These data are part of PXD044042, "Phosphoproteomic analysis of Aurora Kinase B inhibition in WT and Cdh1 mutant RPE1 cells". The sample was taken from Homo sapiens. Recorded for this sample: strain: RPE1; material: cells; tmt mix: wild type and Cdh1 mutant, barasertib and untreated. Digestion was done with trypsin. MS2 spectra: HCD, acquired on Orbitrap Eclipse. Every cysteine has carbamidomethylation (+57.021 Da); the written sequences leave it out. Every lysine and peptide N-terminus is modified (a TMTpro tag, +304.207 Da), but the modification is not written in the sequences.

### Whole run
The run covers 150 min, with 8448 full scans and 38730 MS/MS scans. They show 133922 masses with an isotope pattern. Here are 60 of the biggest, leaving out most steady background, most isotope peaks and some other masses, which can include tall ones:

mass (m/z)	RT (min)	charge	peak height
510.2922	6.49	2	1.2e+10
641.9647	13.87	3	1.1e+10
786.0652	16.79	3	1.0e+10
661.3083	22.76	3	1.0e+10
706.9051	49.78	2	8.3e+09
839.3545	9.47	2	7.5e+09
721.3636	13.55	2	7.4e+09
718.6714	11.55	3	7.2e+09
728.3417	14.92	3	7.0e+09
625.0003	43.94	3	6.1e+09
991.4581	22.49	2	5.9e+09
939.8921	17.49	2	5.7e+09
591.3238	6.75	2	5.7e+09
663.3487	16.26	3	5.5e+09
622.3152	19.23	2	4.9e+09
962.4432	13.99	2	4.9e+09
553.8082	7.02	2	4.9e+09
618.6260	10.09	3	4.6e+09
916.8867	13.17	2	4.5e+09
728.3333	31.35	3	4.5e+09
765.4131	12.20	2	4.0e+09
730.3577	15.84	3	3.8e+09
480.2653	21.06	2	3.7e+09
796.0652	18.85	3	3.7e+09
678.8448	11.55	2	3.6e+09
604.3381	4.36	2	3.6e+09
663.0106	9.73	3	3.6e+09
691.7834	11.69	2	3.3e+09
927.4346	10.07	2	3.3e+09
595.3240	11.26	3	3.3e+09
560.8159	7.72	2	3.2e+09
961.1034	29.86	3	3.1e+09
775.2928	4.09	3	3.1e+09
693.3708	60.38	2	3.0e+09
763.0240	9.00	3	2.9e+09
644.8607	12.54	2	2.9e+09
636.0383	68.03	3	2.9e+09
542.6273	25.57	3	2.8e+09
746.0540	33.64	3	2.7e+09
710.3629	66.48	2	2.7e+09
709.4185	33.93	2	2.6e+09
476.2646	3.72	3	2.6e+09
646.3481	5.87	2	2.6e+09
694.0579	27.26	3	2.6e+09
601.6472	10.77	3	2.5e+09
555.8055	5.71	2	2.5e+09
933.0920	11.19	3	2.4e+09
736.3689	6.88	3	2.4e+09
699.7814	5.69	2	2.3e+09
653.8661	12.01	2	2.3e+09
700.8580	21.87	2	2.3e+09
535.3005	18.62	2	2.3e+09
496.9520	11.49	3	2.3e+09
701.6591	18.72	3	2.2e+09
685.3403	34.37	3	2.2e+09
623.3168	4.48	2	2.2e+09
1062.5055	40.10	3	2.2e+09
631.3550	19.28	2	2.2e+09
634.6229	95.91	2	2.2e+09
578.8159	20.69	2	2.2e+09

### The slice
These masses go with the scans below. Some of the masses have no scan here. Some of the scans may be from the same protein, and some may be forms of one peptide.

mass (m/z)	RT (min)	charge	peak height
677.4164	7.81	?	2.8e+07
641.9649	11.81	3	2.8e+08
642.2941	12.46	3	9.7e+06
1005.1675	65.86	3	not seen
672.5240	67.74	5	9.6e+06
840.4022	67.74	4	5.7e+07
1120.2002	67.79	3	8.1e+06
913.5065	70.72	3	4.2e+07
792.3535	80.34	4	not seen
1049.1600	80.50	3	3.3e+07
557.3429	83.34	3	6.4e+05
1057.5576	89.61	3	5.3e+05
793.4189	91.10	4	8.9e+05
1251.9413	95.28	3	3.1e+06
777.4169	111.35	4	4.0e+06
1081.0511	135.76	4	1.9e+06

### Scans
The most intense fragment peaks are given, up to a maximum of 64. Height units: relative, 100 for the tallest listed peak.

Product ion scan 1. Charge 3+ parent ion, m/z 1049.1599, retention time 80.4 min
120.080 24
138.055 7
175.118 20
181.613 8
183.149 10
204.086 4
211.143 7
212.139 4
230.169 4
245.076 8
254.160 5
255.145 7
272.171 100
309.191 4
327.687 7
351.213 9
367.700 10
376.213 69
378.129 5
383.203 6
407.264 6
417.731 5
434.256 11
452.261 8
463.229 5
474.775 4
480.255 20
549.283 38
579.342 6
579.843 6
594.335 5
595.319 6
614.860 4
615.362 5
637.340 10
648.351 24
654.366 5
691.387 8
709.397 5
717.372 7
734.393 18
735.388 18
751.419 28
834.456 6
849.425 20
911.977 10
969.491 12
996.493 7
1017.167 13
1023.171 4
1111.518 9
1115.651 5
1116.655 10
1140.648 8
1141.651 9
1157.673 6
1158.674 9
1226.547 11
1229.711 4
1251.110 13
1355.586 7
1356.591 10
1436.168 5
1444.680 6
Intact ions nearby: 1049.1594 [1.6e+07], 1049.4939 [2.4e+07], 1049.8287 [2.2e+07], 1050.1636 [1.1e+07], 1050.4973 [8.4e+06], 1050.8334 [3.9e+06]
Best hit: EDVSNFDDEFTSEAPILT[+79.9663]PPREPR
Probability: 99%
Assignments:
  272.171 y2
  376.213 y6^2
  549.283 b2
  751.419 y6
  120.080 imm(F)
  648.351 b3
  849.425 b5
  480.255 PPRE internal
  175.118 y1
  735.388 b4
  734.393 y6-17
  434.256 b1
  1226.547 b8
  183.149 PI-28 internal
  367.700 y6-17^2
  637.340 y5-17
  1356.591 b9 isotope
  1111.518 b7
  351.213 PPR internal
  245.076 DE internal
  1355.586 b9
  255.145 y2-17
  327.687 y5^2
  717.372 b4-18
  996.493 b6
  211.143 PI internal
  579.843 y10-98^2 isotope
  834.456 y7-98
  1157.673 y10-98
  579.342 y10-98^2
  383.203 y3-18
  254.160 y2-18
  417.731 y7-98^2
  378.129 FDD internal
  615.362 y11-98^2 isotope
  654.366 y5
  614.860 y11-98^2

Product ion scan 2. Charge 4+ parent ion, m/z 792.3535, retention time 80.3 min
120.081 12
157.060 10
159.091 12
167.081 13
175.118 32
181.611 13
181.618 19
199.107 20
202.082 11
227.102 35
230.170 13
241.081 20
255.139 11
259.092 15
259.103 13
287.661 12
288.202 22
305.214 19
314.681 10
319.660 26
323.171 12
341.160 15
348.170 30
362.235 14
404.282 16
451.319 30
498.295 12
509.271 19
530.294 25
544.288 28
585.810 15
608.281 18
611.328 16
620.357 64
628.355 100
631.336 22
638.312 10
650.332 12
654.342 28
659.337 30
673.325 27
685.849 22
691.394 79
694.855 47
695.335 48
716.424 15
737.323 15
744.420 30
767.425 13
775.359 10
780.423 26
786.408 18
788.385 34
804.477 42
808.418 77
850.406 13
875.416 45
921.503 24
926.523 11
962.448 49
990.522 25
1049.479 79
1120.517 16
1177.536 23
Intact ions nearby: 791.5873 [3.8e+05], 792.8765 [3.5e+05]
Best hit: GM[+15.9949]EGLIS[+79.9663]PTEAMGNSNGASSSCPGWLR
Probability: 98%
Assignments:
  628.355 y5
  1049.479 y9
  808.418 b5
  962.448 y8
  695.335 b4
  875.416 y7
  788.385 y6
  175.118 y1
  744.420 b5-64
  780.423 a5
  990.522 b7-98
  921.503 b6
  1177.536 y11
  631.336 b4-64
  288.202 y2
  199.107 PT internal
  509.271 b2
  305.214 cleaved tag
  611.328 y5-17
  1120.517 y10
  341.160 PGW internal
  362.235 b1
  259.103 GNS internal
  159.091 imm(W)
  202.082 NS internal
  638.312 b3
  314.681 y5^2

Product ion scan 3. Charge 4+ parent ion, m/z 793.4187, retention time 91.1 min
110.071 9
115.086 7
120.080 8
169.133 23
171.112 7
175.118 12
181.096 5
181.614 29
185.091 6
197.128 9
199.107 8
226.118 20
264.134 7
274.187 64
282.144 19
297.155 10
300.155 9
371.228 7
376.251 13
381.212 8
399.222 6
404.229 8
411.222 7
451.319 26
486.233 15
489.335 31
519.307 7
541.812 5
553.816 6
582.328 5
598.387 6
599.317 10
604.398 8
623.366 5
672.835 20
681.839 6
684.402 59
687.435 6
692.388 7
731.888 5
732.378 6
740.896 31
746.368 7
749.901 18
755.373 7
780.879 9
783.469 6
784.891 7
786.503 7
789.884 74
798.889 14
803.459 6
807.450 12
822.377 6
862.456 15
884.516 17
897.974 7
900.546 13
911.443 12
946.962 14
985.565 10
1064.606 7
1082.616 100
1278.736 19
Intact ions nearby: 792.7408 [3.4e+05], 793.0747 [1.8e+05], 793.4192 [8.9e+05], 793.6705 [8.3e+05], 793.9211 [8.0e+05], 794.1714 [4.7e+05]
Best hit: AIPTVNHS[+79.9663]GTFSPQAPVPTTVPVVDVR
Probability: 98%
Assignments:
  1082.616 y10
  789.884 b12-18^2
  274.187 y2
  684.402 y6
  489.335 b2
  169.133 PV-28 internal
  226.118 PQ internal
  672.835 b10-18^2
  1278.736 y12
  282.144 PTT-18 internal
  749.901 b12-98^2
  884.516 y8
  862.456 b14-98^2
  798.889 b12^2
  946.962 b15^2
  376.251 b1
  900.546 b6
  175.118 y1
  911.443 b14^2
  297.155 PQA internal
  985.565 y9
  197.128 PV internal
  110.071 imm(H)
  300.155 PTT internal
  120.080 imm(F)
  199.107 PT internal
  755.373 b11^2
  171.112 PT-28 internal
  411.222 PVVD internal
  1064.606 y10-18
  746.368 b11-18^2
  519.307 b7^2
  897.974 b15-98^2
  786.503 b5
  399.222 VPTT internal
  553.816 b8-98^2
  687.435 b4
  681.839 b10^2
  783.469 y7
  185.091 SP internal
  582.328 b9-98^2
  541.812 y10^2
  181.096 PT-18 internal

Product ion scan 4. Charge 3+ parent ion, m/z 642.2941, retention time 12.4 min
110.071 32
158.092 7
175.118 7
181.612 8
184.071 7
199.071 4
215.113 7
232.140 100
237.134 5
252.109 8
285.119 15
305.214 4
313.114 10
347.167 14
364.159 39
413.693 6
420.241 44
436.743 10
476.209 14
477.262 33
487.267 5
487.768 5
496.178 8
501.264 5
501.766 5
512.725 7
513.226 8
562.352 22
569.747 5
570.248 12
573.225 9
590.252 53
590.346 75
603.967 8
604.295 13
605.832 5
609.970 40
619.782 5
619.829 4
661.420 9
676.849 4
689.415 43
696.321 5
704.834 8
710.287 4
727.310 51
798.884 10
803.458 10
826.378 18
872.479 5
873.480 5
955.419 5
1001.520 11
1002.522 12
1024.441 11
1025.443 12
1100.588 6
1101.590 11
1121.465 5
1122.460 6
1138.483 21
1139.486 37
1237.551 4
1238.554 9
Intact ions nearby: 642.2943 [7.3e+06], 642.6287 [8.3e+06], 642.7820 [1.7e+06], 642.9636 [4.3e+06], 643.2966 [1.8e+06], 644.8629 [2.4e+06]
Best hit: N[+0.9840]GLVNS[+79.9663]EVHNEDGR
Probability: 90%
Assignments:
  232.140 y2
  590.346 b3
  590.252 y5
  727.310 y6
  420.241 b1
  689.415 b4
  364.159 y6^2
  477.262 b2
  110.071 imm(H)
  562.352 a3
  1138.483 y10-98
  826.378 y7
  347.167 y3
  476.209 y4
  1002.522 b7-98 isotope
  1025.443 y9-98 isotope
  1001.520 b7-98
  1024.441 y9-98
  803.458 b5
  661.420 a4
  573.225 y5-17
  496.178 HNED internal
  252.109 HN internal
  513.226 y9-98^2 isotope
  158.092 y1-17
  175.118 y1
  215.113 y2-17
  512.725 y9-98^2
  1100.588 b8-98
  413.693 y7^2
  873.480 b6-98 isotope
  237.134 VH internal
  569.747 y10-98^2
  872.479 b6-98
  955.419 y8
  305.214 cleaved tag
  1237.551 y11-98
  710.287 y6-17

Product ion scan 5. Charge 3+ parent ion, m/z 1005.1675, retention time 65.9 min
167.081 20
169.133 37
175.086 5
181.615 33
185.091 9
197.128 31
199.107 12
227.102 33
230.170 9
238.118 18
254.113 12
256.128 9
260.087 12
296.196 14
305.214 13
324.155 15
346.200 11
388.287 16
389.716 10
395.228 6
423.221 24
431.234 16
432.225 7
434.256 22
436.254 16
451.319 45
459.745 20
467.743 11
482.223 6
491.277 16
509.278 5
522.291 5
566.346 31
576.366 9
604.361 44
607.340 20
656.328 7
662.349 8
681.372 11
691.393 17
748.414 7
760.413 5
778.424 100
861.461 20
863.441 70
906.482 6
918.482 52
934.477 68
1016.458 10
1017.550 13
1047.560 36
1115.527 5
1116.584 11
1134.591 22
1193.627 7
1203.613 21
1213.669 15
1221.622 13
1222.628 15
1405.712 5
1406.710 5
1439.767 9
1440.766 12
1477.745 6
Best hit: EGLSGDALSSPSAPEPVVGT[+79.9663]PDDK
Probability: 99%
Assignments:
  778.424 y4
  863.441 b6
  934.477 b7
  918.482 y6-98
  451.319 y1
  604.361 b3
  169.133 PV-28 internal
  1047.560 b8
  227.102 PE internal
  197.128 PV internal
  566.346 y2
  423.221 PEPV internal
  434.256 b1
  1134.591 b9
  1203.613 b10-18
  861.461 y5-98
  607.340 y9-98^2
  167.081 SP-18 internal
  459.745 y6-98^2
  238.118 PSA-18 internal
  691.393 b4
  491.277 b2
  431.234 y5-98^2
  1213.669 y9-98
  324.155 PEP internal
  1222.628 b10 isotope
  296.196 PVV internal
  305.214 cleaved tag
  1221.622 b10
  1017.550 y7-98
  260.087 SGD internal
  1440.766 y11-98 isotope
  199.107 PE-28 internal
  681.372 y3
  1116.584 b9-18
  1016.458 y6
  389.716 y4^2
  256.128 PSA internal
  576.366 a3
  1439.767 y11-98
  185.091 SP internal
  656.328 y9^2
  748.414 b5
  1193.627 a10
  482.223 PSAPE internal
  906.482 a7
  1115.527 y7
  522.291 PEPVV internal
  1406.710 b12 isotope
  1405.712 b12
  509.278 y7-98^2
  760.413 y4-18

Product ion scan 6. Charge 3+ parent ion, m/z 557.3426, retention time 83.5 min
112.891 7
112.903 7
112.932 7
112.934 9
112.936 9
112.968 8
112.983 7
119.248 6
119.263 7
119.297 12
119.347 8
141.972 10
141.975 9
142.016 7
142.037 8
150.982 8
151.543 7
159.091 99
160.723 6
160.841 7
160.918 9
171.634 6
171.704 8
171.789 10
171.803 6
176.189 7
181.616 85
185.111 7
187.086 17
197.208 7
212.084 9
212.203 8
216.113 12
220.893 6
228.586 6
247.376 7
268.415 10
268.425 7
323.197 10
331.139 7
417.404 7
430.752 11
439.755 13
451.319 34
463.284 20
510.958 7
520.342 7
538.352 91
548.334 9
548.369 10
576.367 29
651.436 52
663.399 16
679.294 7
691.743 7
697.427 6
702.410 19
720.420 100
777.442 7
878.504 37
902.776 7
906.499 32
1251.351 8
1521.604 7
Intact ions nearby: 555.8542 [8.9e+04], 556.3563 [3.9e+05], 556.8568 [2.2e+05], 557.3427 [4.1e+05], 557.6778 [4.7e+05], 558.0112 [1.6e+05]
Best hit: GTLSGWILSK
Probability: 99%
Assignments:
  720.420 b5
  159.091 imm(W)
  538.352 y2
  651.436 y3
  878.504 a6
  451.319 y1
  906.499 b6
  576.367 b3
  463.284 b2
  702.410 b5-18
  663.399 b4
  548.369 a3
  331.139 SGW internal
  520.342 y2-18

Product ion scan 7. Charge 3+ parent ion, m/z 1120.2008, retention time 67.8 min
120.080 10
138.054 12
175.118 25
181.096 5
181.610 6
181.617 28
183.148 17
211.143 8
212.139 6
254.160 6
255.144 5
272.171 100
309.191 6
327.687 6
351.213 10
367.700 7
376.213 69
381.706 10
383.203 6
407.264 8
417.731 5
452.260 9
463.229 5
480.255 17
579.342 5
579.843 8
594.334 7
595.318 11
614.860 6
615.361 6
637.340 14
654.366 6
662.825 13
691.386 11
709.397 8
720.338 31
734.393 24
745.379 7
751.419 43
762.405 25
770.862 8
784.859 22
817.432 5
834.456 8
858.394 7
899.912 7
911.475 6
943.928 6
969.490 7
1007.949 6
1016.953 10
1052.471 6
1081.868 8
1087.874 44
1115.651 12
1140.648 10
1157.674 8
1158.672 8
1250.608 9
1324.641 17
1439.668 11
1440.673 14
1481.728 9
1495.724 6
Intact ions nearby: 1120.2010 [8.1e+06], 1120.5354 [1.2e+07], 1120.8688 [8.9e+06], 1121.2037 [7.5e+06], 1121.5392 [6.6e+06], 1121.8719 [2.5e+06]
Relative to scan 1, the neutral mass is about 213.12 Da heavier. The peaks in common include that scan's y1, y2, y5, y5^2, y6 and y6^2. Moved by the same mass: scan 1's b2 to 762.405 (b4 here), b7 to 1324.641 (b9 here), b8 to 1439.668 (b10 here).
Best hit: GREDVSNFDDEFTSEAPILT[+79.9663]PPREPR
Probability: 90%
Assignments:
  272.171 y2
  376.213 y6^2
  751.419 y6
  720.338 b10^2
  175.118 y1
  762.405 b4
  734.393 y6-17
  784.859 b11^2
  1324.641 b9
  480.255 PPRE internal
  183.148 PI-28 internal
  637.340 y5-17
  1440.673 b10 isotope
  662.825 b9^2
  1439.668 b10
  120.080 imm(F)
  351.213 PPR internal
  1016.953 b15^2
  381.706 b4^2
  211.143 PI internal
  1158.672 y10-98 isotope
  1157.674 y10-98
  834.456 y7-98
  579.843 y10-98^2 isotope
  858.394 b12^2
  745.379 b4-17
  899.912 b13-18^2
  367.700 y6-17^2
  1007.949 b15-18^2
  911.475 y16-98^2
  615.361 y11-98^2 isotope
  383.203 y3-18
  654.366 y5
  614.860 y11-98^2
  254.160 y2-18
  943.928 b14-17^2
  1052.471 b16^2
  327.687 y5^2
  579.342 y10-98^2
  255.144 y2-17
  417.731 y7-98^2

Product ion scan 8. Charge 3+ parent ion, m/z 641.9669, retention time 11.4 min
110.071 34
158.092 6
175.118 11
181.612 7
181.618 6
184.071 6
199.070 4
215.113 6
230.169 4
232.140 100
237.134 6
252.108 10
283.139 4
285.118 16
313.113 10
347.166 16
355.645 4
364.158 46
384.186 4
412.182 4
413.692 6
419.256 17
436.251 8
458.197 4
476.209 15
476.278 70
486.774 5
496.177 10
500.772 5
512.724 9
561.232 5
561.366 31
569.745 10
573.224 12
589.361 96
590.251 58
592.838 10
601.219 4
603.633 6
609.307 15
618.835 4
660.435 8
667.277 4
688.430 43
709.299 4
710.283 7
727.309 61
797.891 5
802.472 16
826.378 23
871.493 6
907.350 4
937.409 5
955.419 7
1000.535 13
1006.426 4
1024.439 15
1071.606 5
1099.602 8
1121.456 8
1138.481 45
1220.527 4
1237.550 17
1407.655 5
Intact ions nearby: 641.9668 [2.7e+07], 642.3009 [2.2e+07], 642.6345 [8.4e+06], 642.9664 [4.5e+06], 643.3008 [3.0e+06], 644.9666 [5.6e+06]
Against scan 4, the neutral mass is about 0.98 Da lighter. Recurring here: scan 4's y3, y4, y5, y6, y6^2, y7, y7^2 and y8. Moved by the same mass: that scan's b1 to 419.256, b2 to 476.278, b3 to 589.361, b4 to 688.430, b5 to 802.472.
Best hit: NGLVNS[+79.9663]EVHNEDGR
Probability: 99%
Assignments:
  232.140 y2
  589.361 b3
  476.278 b2
  727.309 y6
  590.251 y5
  364.158 y6^2
  1138.481 y10-98
  688.430 b4
  110.071 imm(H)
  561.366 a3
  826.378 y7
  419.256 b1
  1237.550 y11-98
  802.472 b5
  347.166 y3
  476.209 y4
  609.307 precursor-98^3
  1024.439 y9-98
  1000.535 b7-98
  573.224 y5-17
  175.118 y1
  569.745 y10-98^2
  496.177 HNED internal
  252.108 HN internal
  512.724 y9-98^2
  1099.602 b8-98
  660.435 a4
  955.419 y8
  710.283 y6-17
  158.092 y1-17
  215.113 y2-17
  237.134 VH internal
  871.493 b6-98
  413.692 y7^2
  1407.655 y13-98
  937.409 y8-18
  797.891 b12-98^2
  709.299 y6-18
  458.197 y4-18
  355.645 y6-17^2
  618.835 b9-98^2

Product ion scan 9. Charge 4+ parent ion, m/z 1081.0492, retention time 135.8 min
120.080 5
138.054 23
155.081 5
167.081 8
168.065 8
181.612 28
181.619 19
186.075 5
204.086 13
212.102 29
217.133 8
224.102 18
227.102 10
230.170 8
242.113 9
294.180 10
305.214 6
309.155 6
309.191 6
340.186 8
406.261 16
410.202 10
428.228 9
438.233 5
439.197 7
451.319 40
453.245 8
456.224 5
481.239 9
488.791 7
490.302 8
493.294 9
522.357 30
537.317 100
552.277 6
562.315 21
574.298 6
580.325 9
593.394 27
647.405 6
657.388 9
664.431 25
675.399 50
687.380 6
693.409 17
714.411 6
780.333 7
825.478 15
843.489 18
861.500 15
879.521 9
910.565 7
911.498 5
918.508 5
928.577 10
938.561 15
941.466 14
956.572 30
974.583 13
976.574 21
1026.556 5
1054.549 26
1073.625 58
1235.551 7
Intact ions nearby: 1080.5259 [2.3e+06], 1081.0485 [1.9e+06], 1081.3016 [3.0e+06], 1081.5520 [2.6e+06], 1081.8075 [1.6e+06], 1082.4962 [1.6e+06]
Best hit: TSSLPAIPNPFPELCGPGS[+79.9663]PPVLT[+79.9663]PGSLPPSQAAAK
Probability: 75%
Could also be: TSS[+79.9663]LPAIPNPFPELCGPGS[+79.9663]PPVLTPGSLPPSQAAAK [10%]
Assignments under the best match:
  537.317 y8^2
  1073.625 y8
  675.399 b4-18
  451.319 y1
  956.572 b7-18
  522.357 y2
  212.102 PN internal
  593.394 y3
  664.431 y4
  562.315 b3-18
  976.574 y7
  224.102 PGS-18 internal
  843.489 b6-18
  693.409 b4
  406.261 b1
  861.500 b6
  974.583 b7
  410.202 PPSQ internal
  227.102 PE internal
  294.180 PPV internal
  481.239 PPSQA internal
  493.294 b2
  879.521 y6
  580.325 b3
  242.113 PGS internal
  340.186 PEL internal
  488.791 y7^2
  714.411 y12^2
  647.405 y4-17
  305.214 cleaved tag
  552.277 PPSQAA internal
  309.155 PNP internal
  155.081 GP internal
  120.080 imm(F)
  456.224 PNPF internal

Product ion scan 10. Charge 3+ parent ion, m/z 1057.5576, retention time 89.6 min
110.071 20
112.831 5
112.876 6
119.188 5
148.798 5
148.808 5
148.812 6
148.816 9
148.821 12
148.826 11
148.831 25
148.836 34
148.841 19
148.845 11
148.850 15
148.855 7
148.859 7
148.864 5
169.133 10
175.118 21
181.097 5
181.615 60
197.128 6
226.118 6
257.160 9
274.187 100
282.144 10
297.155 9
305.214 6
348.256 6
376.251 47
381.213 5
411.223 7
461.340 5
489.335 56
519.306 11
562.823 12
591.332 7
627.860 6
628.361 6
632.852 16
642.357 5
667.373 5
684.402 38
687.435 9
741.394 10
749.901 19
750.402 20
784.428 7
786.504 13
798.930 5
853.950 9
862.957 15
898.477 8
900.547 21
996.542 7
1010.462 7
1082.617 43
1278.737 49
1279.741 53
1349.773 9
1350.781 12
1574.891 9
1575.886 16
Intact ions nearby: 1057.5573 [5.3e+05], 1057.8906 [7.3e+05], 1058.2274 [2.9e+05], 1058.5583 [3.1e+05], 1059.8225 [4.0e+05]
Same neutral mass as scan 3, in a different charge state. A modification may sit on another residue here, which would move the fragments between the two sites. The peaks in common include scan 3's b5, b6, b7^2, y1, y2, y6, y10 and y12.
Best hit: AIPTVNHSGT[+79.9663]FSPQAPVPTTVPVVDVR
Probability: 70%
Could also be: AIPTVNHSGTFS[+79.9663]PQAPVPTTVPVVDVR [25%]
Assignments under the best match:
  274.187 y2
  489.335 b2
  1279.741 y12 isotope
  1278.737 y12
  376.251 b1
  1082.617 y10
  684.402 y6
  900.547 b6
  175.118 y1
  750.402 b12-98^2 isotope
  110.071 imm(H)
  749.901 b12-98^2
  1575.886 y15 isotope
  632.852 b10-98^2
  786.504 b5
  562.823 b8^2
  1350.781 y13 isotope
  519.306 b7^2
  169.133 PV-28 internal
  1574.891 y15
  297.155 PQA internal
  687.435 b4
  257.160 y2-17
  1349.773 y13
  591.332 b9^2
  411.223 PVVD internal
  348.256 a1
  226.118 PQ internal
  305.214 cleaved tag
  197.128 PV internal
  461.340 a2
  667.373 y6-17

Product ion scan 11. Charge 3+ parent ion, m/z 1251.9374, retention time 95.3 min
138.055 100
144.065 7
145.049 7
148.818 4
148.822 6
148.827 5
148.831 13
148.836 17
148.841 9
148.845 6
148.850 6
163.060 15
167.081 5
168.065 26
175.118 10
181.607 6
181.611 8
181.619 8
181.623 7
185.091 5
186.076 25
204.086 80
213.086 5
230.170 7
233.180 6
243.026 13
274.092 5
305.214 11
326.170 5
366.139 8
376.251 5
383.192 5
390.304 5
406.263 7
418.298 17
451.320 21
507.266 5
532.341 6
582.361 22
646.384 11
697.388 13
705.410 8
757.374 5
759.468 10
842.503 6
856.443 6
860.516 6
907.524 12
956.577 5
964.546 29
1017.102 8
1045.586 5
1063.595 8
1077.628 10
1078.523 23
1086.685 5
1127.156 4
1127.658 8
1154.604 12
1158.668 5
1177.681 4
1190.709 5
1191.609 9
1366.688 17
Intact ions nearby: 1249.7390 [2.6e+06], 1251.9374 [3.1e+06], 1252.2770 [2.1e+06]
Best hit: unidentified

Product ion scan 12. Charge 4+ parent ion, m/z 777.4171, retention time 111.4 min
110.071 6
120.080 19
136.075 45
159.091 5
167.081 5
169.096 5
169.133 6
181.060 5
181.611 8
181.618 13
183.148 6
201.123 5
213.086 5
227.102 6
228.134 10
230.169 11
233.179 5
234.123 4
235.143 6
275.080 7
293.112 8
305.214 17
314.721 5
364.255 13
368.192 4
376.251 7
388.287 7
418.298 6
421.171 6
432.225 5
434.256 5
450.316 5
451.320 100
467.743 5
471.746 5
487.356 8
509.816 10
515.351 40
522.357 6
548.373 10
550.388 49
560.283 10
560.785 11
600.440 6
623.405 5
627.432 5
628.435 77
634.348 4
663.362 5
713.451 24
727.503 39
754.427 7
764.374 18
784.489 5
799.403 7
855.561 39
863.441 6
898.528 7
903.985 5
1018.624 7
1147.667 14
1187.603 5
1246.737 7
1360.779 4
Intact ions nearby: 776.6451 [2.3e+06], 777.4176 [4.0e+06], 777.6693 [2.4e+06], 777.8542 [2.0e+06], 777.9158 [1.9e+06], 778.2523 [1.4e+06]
Best hit: PLIVQYEVNFQNGIECGGAYVK
Probability: 99%
Assignments:
  451.320 y1
  628.435 b3
  550.388 y2
  136.075 imm(Y)
  515.351 b2
  727.503 b4
  855.561 b5
  713.451 y3
  120.080 imm(F)
  305.214 cleaved tag
  1147.667 b7
  228.134 VQ internal
  293.112 YE internal
  487.356 a2
  1018.624 b6
  898.528 y6
  1246.737 b8
  275.080 CGG internal
  600.440 a3
  421.171 QYE internal
  1187.603 y8
  784.489 y4
  1360.779 b9

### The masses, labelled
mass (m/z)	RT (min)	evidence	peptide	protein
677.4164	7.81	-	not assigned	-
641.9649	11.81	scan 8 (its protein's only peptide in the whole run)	NGLVNS[+79.9663]EVHNEDGR	TMEM106B (rests on one peptide)
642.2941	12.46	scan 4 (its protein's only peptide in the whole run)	N[+0.9840]GLVNS[+79.9663]EVHNEDGR	TMEM106B (rests on one peptide)
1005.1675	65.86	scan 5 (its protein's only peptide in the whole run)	EGLSGDALSSPSAPEPVVGT[+79.9663]PDDK	SEC14L1 (rests on one peptide)
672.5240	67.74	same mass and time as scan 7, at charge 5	GREDVSNFDDEFTSEAPILT[+79.9663]PPREPR	PKN2
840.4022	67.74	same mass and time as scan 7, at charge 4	GREDVSNFDDEFTSEAPILT[+79.9663]PPREPR	PKN2
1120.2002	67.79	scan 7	GREDVSNFDDEFTSEAPILT[+79.9663]PPREPR	PKN2
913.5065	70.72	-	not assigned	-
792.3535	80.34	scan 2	GM[+15.9949]EGLIS[+79.9663]PTEAMGNSNGASSSCPGWLR	NEK9
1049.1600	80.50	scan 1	EDVSNFDDEFTSEAPILT[+79.9663]PPREPR	PKN2
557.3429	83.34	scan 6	GTLSGWILSK	CANX
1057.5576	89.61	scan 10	AIPTVNHSGT[+79.9663]FSPQAPVPTTVPVVDVR (site uncertain)	PKN2
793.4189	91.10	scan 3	AIPTVNHS[+79.9663]GTFSPQAPVPTTVPVVDVR	PKN2
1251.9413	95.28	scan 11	not assigned	-
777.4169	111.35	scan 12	PLIVQYEVNFQNGIECGGAYVK	CANX
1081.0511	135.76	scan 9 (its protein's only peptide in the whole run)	TSSLPAIPNPFPELCGPGS[+79.9663]PPVLT[+79.9663]PGSLPPSQAAAK (uncertain)	GRB10, if the peptide is right (rests on one peptide)

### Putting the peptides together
- Scans 1, 3, 7 and 10: 3 peptides of Serine/threonine-protein kinase N2 (PKN2, Q16513). These scans cover residues 524-550 and 939-964 of its 984 residues.
- Scans 6 and 12: 2 peptides of Calnexin (CANX, P27824). These scans cover residues 78-87 and 145-166 of its 592 residues.